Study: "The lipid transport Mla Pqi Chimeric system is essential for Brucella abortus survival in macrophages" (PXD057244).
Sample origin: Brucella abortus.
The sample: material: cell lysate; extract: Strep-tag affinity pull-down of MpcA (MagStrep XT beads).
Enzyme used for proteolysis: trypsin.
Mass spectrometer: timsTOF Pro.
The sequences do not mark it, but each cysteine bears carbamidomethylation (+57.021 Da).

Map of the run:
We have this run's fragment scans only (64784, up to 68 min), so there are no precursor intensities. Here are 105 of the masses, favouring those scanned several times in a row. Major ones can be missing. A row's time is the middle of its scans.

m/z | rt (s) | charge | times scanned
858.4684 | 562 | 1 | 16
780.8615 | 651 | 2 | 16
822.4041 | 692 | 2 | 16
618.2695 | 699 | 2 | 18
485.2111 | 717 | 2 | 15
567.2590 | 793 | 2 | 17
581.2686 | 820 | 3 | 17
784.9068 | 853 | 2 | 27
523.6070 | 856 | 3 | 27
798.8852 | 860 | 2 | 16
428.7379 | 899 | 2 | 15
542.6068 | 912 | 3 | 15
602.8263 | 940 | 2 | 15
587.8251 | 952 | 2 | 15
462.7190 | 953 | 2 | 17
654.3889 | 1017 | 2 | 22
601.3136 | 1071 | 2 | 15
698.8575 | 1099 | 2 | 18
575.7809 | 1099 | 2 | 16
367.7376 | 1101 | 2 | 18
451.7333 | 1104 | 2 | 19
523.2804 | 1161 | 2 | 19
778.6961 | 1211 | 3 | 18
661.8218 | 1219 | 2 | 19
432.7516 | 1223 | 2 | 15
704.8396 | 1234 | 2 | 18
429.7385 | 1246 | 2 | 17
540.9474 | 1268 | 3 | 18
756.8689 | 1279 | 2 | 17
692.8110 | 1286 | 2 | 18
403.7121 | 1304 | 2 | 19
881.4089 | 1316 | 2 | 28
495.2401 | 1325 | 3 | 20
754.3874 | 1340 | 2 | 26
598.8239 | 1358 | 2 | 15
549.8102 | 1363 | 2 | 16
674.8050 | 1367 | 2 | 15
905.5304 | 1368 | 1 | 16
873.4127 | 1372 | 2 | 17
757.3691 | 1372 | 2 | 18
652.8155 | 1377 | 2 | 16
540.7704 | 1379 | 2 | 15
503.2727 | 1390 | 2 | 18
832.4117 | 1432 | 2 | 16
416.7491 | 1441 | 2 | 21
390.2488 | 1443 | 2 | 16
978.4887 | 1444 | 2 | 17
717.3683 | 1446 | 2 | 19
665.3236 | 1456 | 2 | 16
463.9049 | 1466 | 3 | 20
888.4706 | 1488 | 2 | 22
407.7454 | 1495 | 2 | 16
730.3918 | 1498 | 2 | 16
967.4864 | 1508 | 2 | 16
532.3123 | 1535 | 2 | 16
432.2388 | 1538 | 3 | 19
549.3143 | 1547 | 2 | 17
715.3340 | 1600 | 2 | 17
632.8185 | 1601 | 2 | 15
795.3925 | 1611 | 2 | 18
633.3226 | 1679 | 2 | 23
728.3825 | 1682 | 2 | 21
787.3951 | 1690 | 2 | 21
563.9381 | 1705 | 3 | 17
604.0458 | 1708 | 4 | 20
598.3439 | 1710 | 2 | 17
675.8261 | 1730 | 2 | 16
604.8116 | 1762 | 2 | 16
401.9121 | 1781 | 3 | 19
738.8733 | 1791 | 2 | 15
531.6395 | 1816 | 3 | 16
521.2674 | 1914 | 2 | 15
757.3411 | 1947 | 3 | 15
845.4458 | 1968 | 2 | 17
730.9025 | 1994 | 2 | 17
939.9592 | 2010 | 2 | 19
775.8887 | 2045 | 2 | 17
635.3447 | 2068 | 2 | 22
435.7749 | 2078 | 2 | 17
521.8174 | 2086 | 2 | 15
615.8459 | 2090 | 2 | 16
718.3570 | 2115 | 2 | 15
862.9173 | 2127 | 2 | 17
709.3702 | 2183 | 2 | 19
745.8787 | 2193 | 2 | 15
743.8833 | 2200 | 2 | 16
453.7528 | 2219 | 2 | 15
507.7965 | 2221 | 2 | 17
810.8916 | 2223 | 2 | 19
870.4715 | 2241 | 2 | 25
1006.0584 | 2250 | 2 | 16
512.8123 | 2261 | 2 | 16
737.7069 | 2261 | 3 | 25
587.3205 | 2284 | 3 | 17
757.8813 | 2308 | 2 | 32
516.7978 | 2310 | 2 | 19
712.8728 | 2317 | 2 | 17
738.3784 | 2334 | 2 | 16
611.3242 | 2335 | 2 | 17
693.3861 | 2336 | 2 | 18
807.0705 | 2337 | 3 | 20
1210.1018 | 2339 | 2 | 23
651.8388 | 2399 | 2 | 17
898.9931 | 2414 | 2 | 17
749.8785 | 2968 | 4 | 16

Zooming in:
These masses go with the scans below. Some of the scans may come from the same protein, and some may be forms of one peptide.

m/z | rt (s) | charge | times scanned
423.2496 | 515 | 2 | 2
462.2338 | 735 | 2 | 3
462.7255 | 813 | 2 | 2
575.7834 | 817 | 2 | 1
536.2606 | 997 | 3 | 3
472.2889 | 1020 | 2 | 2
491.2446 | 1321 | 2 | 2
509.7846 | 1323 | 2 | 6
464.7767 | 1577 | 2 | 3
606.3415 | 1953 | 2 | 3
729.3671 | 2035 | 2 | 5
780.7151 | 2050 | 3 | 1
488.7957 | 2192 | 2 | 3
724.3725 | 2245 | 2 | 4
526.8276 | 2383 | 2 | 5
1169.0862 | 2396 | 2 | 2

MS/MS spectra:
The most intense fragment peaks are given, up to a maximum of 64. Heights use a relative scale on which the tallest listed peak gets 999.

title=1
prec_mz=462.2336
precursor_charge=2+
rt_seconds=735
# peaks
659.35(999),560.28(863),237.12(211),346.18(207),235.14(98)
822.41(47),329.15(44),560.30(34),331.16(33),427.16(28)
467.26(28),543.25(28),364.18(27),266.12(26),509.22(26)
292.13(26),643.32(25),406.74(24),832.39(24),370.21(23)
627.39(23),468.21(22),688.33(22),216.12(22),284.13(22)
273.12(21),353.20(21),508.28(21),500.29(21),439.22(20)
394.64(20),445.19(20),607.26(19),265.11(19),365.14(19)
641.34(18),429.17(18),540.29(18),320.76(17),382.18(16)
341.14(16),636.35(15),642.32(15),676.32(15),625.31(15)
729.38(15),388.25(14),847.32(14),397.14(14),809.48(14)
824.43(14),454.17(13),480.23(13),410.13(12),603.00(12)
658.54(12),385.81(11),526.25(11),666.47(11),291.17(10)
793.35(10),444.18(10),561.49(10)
Potential peptides:
- TYVVDNGR (high, 99%)
From: Metallo-beta-lactamase domain-containing protein (BruAb1_1003, Q57DD1)
Interpreted peaks:
y3	346.18
y5	560.28
y6	659.35
y7	822.41
b3	364.18
y3-NH3	329.15
y4-NH3	444.18
y5-NH3	543.25
y6-H2O	641.34
y6-NH3	642.32
a2	237.12

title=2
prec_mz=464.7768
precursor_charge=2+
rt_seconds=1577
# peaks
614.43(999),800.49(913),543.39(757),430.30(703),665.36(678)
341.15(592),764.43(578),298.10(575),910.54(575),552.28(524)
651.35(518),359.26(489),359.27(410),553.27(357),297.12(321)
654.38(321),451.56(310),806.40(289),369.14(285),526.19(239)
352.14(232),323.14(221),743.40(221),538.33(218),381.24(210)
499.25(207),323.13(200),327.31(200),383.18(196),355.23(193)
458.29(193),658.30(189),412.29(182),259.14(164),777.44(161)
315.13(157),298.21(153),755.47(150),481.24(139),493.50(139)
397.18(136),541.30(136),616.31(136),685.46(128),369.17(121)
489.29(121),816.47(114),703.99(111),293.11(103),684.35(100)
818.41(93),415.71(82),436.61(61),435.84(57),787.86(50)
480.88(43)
Potential peptides:
- QDAAIALVK (high, 99%)
From: Sugar ABC transporter, periplasmic sugar-binding protein (BruAb2_0877, Q577B9)
Interpreted peaks:
y3	359.27
y4	430.30
y5	543.39
y6	614.43
y7	685.46
y8	800.49
b3	315.13
b5	499.25
b3-H2O	297.12
b3-NH3	298.10
b4-NH3	369.14
b5-H2O	481.24
b6-H2O	552.28
b6-NH3	553.27
b7-H2O	665.36
b8-H2O	764.43
internal IAL	298.21

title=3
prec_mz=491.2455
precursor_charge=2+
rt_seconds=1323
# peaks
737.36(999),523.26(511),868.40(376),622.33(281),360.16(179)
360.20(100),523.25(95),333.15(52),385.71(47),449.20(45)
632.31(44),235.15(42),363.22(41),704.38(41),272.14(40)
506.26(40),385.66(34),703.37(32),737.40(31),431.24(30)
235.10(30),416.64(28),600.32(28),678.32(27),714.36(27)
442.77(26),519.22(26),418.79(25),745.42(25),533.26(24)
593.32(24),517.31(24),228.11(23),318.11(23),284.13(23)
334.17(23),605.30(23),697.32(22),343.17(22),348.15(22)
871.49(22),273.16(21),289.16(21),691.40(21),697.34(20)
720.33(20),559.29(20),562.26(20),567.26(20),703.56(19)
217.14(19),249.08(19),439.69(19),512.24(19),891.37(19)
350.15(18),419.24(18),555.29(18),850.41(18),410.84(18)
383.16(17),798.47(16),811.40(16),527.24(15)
Potential peptides:
- LMDVYANR (high, 99%)
From: Metallo-beta-lactamase domain-containing protein (BruAb1_1003, Q57DD1)
Interpreted peaks:
y2	289.16
y3	360.20
y4	523.26
y5	622.33
y6	737.36
y7	868.40
b3	360.16
y2-NH3	272.14
y3-NH3	343.17
y5-NH3	605.30
y6-NH3	720.33
a2	217.14

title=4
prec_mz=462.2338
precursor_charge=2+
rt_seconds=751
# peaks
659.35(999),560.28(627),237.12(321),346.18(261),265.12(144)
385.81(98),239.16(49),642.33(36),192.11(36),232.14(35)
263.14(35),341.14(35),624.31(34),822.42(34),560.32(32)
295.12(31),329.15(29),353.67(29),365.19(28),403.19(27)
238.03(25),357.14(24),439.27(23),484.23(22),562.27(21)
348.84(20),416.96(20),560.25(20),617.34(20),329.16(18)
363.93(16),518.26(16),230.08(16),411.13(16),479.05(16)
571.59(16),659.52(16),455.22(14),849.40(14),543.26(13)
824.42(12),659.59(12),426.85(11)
Same precursor as scan 1 and at about the same time. Shared peaks include scan 1's y3, y5, y6 and y7.
Potential peptides:
- TYVVDNGR (high, 99%)
From: Metallo-beta-lactamase domain-containing protein (BruAb1_1003, Q57DD1)
Interpreted peaks:
y2	232.14
y3	346.18
y5	560.28
y6	659.35
y7	822.42
b2	265.12
y3-NH3	329.16
y5-NH3	543.26
y6-NH3	642.33
y7-NH3^2+	403.19
a2	237.12
internal DN	230.08

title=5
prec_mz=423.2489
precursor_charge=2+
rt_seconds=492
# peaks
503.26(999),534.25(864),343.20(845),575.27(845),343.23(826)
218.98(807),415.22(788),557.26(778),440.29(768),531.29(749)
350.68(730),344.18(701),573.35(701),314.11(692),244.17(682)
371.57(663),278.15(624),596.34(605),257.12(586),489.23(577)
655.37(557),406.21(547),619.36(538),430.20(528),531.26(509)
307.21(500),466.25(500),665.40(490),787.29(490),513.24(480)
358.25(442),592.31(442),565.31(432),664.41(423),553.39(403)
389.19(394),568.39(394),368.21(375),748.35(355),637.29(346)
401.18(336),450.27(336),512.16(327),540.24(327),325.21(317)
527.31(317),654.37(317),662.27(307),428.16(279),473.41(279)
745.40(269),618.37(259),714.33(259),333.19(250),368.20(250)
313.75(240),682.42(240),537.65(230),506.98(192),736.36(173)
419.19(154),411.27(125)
Potential peptides:
- YNKPVPK (high, 99%)
From: Sugar ABC transporter, periplasmic sugar-binding protein (BruAb2_0877, Q577B9)
Interpreted peaks:
y2	244.17
y3	343.23
y4	440.29
y5	568.39
y6	682.42
b3	406.21
b4	503.26
y6-NH3	665.40
b3-NH3	389.19

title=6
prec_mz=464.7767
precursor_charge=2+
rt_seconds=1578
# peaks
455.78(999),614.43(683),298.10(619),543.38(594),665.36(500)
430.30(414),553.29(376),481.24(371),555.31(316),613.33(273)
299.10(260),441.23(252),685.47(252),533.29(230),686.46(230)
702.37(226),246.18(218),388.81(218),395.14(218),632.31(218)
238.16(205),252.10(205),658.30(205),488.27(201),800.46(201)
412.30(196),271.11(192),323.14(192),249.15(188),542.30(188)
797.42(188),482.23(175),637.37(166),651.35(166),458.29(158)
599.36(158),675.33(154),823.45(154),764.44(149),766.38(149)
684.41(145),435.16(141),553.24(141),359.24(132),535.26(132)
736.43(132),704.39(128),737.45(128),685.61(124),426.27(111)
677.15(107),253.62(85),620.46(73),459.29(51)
The same precursor as scan 2 and at about the same time. The peaks in common include scan 2's y4, y5, y6 and y7.
Potential peptides:
- QDAAIALVK (high, 99%)
From: Sugar ABC transporter, periplasmic sugar-binding protein (BruAb2_0877, Q577B9)
Interpreted peaks:
y2	246.18
y4	430.30
y5	543.38
y6	614.43
y7	685.47
b3-NH3	298.10
b5-H2O	481.24
b5-NH3	482.23
b7-H2O	665.36
b8-H2O	764.44
precursor-H2O^2+	455.78

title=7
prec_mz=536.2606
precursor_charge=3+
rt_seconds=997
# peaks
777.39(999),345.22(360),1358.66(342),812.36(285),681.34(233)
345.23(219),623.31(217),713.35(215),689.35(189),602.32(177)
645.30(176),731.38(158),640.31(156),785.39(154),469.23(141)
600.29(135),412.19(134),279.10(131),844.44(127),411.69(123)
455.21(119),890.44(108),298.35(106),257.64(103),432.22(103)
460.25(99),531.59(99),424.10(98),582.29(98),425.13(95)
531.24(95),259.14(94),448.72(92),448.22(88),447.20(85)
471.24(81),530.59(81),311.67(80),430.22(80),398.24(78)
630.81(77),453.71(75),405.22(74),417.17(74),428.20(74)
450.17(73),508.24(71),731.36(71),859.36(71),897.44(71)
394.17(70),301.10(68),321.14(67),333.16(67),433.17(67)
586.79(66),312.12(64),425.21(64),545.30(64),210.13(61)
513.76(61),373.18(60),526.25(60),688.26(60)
Potential peptides:
- ETPHHVEPGYDGLR (fairly high, 90%)
From: Metallo-beta-lactamase domain-containing protein (BruAb1_1003, Q57DD1)
Interpreted peaks:
y3	345.22
y4	460.25
y5	623.31
y7	777.39
y8^2+	453.71
y11^2+	640.31
y12-H2O	1358.66
b4-H2O	447.20
b7-H2O	812.36
precursor-NH3^3+	530.59
internal PGYD	433.17

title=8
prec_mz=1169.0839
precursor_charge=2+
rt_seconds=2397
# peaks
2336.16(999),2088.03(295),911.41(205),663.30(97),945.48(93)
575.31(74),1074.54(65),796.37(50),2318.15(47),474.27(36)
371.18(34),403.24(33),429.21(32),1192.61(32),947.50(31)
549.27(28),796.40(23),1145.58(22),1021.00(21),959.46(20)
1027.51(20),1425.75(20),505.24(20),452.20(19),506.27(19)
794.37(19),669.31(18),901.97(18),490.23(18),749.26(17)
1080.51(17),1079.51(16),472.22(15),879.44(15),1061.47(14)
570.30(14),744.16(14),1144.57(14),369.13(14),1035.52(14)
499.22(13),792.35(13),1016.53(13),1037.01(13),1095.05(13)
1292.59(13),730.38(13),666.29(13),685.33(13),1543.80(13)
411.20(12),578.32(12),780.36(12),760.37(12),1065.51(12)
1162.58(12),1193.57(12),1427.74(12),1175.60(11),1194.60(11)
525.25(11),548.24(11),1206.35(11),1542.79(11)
Potential peptides: not identified
Part of the spectrum fits: FTPTSYVDPALAQPCITAAANK, charge 2, m/z 1168.59; its peaks: y5 474.27, y6 575.31, b8 911.41, y9 945.48, b10 1079.51, y11 1144.57, y14 1425.75

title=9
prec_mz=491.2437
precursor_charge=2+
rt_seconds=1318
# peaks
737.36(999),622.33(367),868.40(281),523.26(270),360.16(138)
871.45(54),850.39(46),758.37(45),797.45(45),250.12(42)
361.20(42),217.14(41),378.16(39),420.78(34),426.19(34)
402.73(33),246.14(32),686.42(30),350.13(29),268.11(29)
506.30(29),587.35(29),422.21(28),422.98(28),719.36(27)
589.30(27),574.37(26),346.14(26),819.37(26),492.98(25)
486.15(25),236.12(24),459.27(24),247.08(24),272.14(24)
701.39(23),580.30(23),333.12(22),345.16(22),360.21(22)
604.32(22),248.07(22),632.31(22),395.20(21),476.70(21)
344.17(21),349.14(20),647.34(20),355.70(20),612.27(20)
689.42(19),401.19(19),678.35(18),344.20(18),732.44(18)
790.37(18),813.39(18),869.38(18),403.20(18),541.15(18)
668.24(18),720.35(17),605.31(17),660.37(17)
The same precursor as scan 3 and at about the same time. The peaks in common include that scan's b3, y4, y5, y6 and y7.
Potential peptides:
- LMDVYANR (high, 99%)
From: Metallo-beta-lactamase domain-containing protein (BruAb1_1003, Q57DD1)
Interpreted peaks:
y4	523.26
y5	622.33
y6	737.36
y7	868.40
b3	360.16
y2-NH3	272.14
y5-NH3	605.31
y7-H2O	850.39
y7-NH3^2+	426.19
a2	217.14
internal MD	247.08
internal MDV	346.14

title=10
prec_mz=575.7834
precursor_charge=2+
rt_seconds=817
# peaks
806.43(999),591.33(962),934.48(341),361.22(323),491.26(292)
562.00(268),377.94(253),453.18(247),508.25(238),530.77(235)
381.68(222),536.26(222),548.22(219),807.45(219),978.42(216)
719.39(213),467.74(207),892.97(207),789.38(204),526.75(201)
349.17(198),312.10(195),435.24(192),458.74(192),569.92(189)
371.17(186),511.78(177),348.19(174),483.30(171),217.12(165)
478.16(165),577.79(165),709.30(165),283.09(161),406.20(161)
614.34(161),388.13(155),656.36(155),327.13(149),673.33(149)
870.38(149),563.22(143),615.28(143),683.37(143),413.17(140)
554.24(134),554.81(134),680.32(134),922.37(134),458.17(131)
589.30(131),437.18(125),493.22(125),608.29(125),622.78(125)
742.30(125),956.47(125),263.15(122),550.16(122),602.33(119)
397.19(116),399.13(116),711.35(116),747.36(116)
Potential peptides:
- SEQSQMVVSR (high, 99%)
From: Transcriptional regulator, LysR family (BruAb1_1927, Q57AU9)
Interpreted peaks:
y3	361.22
y5	591.33
y6	719.39
y7	806.43
y8	934.48
y8^2+	467.74
y8-H2O^2+	458.74
b3-H2O	327.13

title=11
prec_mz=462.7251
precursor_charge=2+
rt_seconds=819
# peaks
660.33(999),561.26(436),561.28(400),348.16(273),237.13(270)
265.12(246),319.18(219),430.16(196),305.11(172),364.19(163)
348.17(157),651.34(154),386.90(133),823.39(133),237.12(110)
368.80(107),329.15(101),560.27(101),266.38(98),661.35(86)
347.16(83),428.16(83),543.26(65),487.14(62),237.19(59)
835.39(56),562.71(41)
Compared with scan 4, the neutral mass is about 0.98 Da heavier. The peaks in common include scan 4's b2. Moved by the same mass: that scan's y3 to 347.16, y5 to 561.26, y6 to 660.33, y7 to 823.39.
Potential peptides:
- TYVVDN[Deamidated]GR (fairly high, 90%)
From: Metallo-beta-lactamase domain-containing protein (BruAb1_1003, Q57DD1)
Interpreted peaks:
y3	347.16
y5	561.26
y6	660.33
y7	823.39
b2	265.12
b3	364.19
y3-H2O	329.15
y5-H2O	543.26
b5-H2O	560.27
a2	237.13

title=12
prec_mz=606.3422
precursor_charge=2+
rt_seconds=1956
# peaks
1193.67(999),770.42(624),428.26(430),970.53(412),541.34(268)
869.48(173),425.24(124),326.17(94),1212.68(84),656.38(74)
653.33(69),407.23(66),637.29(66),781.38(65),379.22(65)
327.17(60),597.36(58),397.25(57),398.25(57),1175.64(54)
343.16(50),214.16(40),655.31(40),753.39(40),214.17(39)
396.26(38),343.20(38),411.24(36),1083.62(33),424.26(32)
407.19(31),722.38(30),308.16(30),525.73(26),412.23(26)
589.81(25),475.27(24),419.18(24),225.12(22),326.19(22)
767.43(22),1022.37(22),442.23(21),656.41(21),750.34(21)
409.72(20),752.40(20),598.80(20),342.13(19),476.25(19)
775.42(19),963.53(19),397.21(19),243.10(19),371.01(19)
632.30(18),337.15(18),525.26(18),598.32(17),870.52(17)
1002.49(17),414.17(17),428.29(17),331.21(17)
Potential peptides: no confident match

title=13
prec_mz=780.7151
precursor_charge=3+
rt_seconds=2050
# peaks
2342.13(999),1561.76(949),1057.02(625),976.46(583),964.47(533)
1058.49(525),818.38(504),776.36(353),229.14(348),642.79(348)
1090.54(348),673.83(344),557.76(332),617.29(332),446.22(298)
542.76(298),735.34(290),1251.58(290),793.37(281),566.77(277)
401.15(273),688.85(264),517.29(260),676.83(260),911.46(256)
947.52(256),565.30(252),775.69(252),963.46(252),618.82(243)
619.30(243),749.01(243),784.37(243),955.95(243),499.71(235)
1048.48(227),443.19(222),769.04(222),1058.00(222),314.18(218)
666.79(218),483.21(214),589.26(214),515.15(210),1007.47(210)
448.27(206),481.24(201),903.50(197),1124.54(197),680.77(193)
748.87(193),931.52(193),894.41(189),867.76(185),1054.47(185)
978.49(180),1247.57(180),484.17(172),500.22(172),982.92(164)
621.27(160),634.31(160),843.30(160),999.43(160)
Potential peptides: no reliable match

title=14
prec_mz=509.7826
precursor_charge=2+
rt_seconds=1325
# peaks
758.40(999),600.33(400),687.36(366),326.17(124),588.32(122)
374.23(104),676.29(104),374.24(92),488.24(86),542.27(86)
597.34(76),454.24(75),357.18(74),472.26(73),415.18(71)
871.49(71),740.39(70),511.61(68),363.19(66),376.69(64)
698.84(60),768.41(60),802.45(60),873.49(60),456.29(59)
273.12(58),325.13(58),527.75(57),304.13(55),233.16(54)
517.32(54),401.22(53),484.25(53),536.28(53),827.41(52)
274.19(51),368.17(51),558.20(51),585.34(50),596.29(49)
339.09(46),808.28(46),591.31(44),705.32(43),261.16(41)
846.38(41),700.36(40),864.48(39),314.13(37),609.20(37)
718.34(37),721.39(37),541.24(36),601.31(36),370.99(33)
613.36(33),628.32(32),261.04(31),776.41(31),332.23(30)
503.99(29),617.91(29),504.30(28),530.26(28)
Potential peptides:
- FLASPEVQK (high, 99%)
From: Sugar ABC transporter, periplasmic sugar-binding protein (BruAb2_0877, Q577B9)
Interpreted peaks:
y3	374.24
y5	600.33
y6	687.36
y7	758.40
y8	871.49
b2	261.16
y7-H2O	740.39
b4-H2O	401.22
a2	233.16
internal PEV	326.17
internal EVQ	357.18

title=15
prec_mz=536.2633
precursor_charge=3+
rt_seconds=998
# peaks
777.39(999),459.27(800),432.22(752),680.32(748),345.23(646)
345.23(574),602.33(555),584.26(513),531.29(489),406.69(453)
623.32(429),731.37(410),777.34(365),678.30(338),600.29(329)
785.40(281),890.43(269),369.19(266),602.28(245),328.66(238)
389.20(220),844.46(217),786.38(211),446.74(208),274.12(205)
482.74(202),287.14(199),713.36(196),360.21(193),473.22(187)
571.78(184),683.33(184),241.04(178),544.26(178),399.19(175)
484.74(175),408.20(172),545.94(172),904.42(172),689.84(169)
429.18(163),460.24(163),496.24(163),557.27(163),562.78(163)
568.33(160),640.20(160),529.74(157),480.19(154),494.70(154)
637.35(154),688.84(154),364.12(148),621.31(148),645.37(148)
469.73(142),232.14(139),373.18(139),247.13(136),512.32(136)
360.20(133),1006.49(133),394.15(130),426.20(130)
Same precursor as scan 7 and at about the same time. Recurring here: scan 7's y3, y5 and y7.
Potential peptides:
- ETPHHVEPGYDGLR (fairly high, 90%)
From: Metallo-beta-lactamase domain-containing protein (BruAb1_1003, Q57DD1)
Interpreted peaks:
y3	345.23
y5	623.32
y7	777.39
y7^2+	389.20
y10^2+	571.78
y12^2+	688.84
y10-H2O^2+	562.78
b5-H2O	584.26
b6-H2O	683.33
b7-H2O^2+	406.69
internal PHHVE	600.29
Probable co-eluting peptide: SAQYYVNAR, charge 2, m/z 536.26; its peaks: b3 287.14, y3 360.20, y4 459.27, y6 785.40

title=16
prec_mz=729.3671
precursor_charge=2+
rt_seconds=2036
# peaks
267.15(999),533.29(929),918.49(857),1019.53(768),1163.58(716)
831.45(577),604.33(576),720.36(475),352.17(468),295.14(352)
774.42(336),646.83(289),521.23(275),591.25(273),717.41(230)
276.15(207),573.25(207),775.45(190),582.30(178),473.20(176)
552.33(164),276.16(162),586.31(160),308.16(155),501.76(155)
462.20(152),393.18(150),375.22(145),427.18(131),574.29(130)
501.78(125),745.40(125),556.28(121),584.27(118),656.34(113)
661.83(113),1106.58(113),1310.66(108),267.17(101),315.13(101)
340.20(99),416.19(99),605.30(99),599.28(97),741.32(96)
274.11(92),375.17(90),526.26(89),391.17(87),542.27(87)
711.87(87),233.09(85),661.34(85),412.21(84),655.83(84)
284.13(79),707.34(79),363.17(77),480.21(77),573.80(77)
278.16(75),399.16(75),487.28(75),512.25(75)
Potential peptides:
- FFGSTSGGIASAVEK (high, 99%)
From: DUF1134 domain-containing protein (BruAb1_1583, Q57BS6)
Interpreted peaks:
y2	276.15
y3	375.22
y5	533.29
y6	604.33
y7	717.41
y8	774.42
y9	831.45
y10	918.49
y11	1019.53
y12	1106.58
y13	1163.58
y13^2+	582.30
y14	1310.66
y14^2+	655.83
b2	295.14
b3	352.17
b8	741.32
y6-H2O	586.31
y11-NH3^2+	501.76
y14-H2O^2+	646.83
a2	267.15
precursor-H2O^2+	720.36
y14^2+ iso1	656.34

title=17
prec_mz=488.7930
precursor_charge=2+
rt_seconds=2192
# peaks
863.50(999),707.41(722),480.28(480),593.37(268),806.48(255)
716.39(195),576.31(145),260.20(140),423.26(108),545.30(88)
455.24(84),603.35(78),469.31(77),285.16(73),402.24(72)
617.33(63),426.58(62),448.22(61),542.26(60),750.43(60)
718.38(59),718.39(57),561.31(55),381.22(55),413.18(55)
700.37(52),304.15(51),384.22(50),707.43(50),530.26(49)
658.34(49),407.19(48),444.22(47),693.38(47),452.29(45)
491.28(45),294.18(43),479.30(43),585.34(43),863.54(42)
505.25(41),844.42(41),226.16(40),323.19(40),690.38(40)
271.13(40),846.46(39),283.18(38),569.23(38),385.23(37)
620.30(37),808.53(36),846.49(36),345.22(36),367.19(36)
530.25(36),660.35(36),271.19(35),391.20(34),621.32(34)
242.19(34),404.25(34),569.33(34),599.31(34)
Potential peptides:
- LGVNIGYLK (high, 99%)
From: DUF1134 domain-containing protein (BruAb1_1583, Q57BS6)
Interpreted peaks:
y2	260.20
y3	423.26
y4	480.28
y5	593.37
y6	707.41
y7	806.48
y8	863.50
b4	384.22
y6-NH3	690.38
y8-NH3	846.46
b4-NH3	367.19
b5-H2O	479.30
a3	242.19
internal NIG	285.16
internal NIGY	448.22

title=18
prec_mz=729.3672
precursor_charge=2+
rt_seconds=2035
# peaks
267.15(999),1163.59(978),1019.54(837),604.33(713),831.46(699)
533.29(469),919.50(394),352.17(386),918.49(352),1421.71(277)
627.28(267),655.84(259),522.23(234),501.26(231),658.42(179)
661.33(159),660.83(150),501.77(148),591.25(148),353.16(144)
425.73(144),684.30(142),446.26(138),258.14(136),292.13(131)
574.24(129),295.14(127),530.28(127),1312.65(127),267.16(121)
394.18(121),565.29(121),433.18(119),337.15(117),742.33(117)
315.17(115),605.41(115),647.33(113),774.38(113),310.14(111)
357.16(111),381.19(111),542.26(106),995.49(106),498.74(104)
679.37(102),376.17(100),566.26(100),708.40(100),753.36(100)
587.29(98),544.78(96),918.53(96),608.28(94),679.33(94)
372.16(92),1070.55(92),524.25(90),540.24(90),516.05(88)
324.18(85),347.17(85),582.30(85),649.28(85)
The same precursor as scan 16 and at about the same time. Shared peaks include scan 16's b3, y5, y6, y9, y10, y11, y13 and y13^2+.
Potential peptides:
- FFGSTSGGIASAVEK (high, 99%)
From: DUF1134 domain-containing protein (BruAb1_1583, Q57BS6)
Interpreted peaks:
y4	446.26
y5	533.29
y6	604.33
y9	831.46
y10	918.49
y11	1019.54
y13	1163.59
y13^2+	582.30
b3	352.17
b5	540.24
b6	627.28
b7	684.30
y2-H2O	258.14
y11-H2O^2+	501.26
y12-H2O^2+	544.78
b5-H2O	522.23
a2	267.15
internal FGS	292.13
internal SGGI	315.17
y10 iso1	919.50

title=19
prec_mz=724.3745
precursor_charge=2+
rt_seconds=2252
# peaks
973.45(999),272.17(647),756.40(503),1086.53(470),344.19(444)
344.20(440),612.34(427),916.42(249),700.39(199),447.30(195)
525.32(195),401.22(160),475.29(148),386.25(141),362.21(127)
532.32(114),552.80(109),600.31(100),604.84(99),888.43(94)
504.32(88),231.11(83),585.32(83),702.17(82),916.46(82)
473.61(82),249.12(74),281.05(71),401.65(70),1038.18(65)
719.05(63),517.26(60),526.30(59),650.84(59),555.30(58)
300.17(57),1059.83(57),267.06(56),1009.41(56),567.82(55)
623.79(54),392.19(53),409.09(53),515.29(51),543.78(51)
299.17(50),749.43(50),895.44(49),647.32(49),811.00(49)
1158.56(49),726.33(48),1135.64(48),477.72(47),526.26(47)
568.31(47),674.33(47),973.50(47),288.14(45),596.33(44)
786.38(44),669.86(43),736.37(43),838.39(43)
Potential peptides:
- FTLLGCGSSPGVPR (high, 99%)
From: Metallo-beta-lactamase domain-containing protein (BruAb1_1003, Q57DD1)
Interpreted peaks:
y2	272.17
y5	525.32
y6	612.34
y8	756.40
y9	916.42
y10	973.45
y11	1086.53
y11^2+	543.78
y12^2+	600.31
y13^2+	650.84
b2	249.12
b3	362.21
b4	475.29
b5	532.32
b3-H2O	344.20
b6-H2O	674.33
b12-H2O	1158.56
a4	447.30
a5	504.32

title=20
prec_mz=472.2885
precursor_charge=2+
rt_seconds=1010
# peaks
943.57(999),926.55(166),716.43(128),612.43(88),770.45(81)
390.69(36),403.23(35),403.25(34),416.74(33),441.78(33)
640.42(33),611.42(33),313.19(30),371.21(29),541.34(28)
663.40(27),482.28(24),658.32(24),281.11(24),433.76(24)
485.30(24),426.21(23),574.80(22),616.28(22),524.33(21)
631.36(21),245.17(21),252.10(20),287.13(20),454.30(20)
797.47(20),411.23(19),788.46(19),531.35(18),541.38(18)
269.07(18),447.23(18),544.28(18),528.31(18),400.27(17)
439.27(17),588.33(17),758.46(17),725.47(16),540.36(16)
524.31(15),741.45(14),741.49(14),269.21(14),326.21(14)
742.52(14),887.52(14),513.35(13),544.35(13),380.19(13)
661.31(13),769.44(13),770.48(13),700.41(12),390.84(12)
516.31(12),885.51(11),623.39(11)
Potential peptides:
- RASLLVER (medium, 75%)
- anything else (very low, 25%)
From: Metallo-beta-lactamase domain-containing protein (BruAb1_1003, Q57DD1), if the peptide is right
Interpreted peaks:
y3	403.23
y4	516.31
y6	716.43
b5	541.34
b6	640.42
b7	769.44
y2-NH3	287.13
y7-NH3	770.45
b4-NH3	411.23
b5-NH3	524.31
b6-NH3	623.39
a5	513.35
precursor	943.57

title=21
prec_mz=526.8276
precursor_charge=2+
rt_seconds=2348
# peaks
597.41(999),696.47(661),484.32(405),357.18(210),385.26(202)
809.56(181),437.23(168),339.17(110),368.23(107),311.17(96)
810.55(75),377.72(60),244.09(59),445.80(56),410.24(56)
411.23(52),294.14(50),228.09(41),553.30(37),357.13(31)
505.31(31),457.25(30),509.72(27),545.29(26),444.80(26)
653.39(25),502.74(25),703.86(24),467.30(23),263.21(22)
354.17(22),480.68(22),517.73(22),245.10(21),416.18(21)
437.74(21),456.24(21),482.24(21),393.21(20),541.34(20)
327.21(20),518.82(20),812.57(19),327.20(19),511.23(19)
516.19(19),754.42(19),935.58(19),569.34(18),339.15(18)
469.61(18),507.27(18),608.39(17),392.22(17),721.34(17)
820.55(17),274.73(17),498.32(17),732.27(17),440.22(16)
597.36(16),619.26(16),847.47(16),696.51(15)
Potential peptides:
- ENIVLVPIR (high, 99%)
From: DUF1134 domain-containing protein (BruAb1_1583, Q57BS6)
Interpreted peaks:
y3	385.26
y4	484.32
y5	597.41
y6	696.47
y7	809.56
b2	244.09
b3	357.18
b4	456.24
b5	569.34
y3-NH3	368.23
y4-NH3	467.30
b3-H2O	339.17

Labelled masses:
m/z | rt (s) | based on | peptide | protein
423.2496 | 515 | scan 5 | YNKPVPK | Sugar ABC transporter, periplasmic sugar-binding protein (Q577B9)
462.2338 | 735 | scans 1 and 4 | TYVVDNGR | Metallo-beta-lactamase domain-containing protein (Q57DD1)
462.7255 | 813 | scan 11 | TYVVDN[Deamidated]GR | Metallo-beta-lactamase domain-containing protein (Q57DD1)
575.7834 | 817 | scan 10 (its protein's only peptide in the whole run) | SEQSQMVVSR | Transcriptional regulator, LysR family (Q57AU9) (rests on one peptide)
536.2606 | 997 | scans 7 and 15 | ETPHHVEPGYDGLR | Metallo-beta-lactamase domain-containing protein (Q57DD1)
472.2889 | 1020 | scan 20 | RASLLVER (uncertain) | Metallo-beta-lactamase domain-containing protein (Q57DD1), if the peptide is right
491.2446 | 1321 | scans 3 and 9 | LMDVYANR | Metallo-beta-lactamase domain-containing protein (Q57DD1)
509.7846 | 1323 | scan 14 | FLASPEVQK | Sugar ABC transporter, periplasmic sugar-binding protein (Q577B9)
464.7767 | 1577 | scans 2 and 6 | QDAAIALVK | Sugar ABC transporter, periplasmic sugar-binding protein (Q577B9)
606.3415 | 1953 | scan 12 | unknown | -
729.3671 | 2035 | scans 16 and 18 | FFGSTSGGIASAVEK | DUF1134 domain-containing protein (Q57BS6)
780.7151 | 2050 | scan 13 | unknown | -
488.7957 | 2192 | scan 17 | LGVNIGYLK | DUF1134 domain-containing protein (Q57BS6)
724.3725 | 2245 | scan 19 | FTLLGCGSSPGVPR | Metallo-beta-lactamase domain-containing protein (Q57DD1)
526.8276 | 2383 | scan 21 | ENIVLVPIR | DUF1134 domain-containing protein (Q57BS6)
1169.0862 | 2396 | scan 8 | unknown | -

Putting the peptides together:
- Scans 1, 3, 4, 7, 9, 11, 15 and 19: 4 peptides of Metallo-beta-lactamase domain-containing protein (BruAb1_1003, Q57DD1). These scans cover residues 10-23, 100-115 and 254-267 of its 272 residues. Scan 20 may belong here too.
- Scans 2, 5, 6 and 14: 3 peptides of Sugar ABC transporter, periplasmic sugar-binding protein (BruAb2_0877, Q577B9). These scans cover residues 149-155 and 314-331 of its 421 residues.
- Scans 16, 17, 18 and 21: 3 peptides of DUF1134 domain-containing protein (BruAb1_1583, Q57BS6). These scans cover residues 53-67, 165-173 and 180-188 of its 198 residues.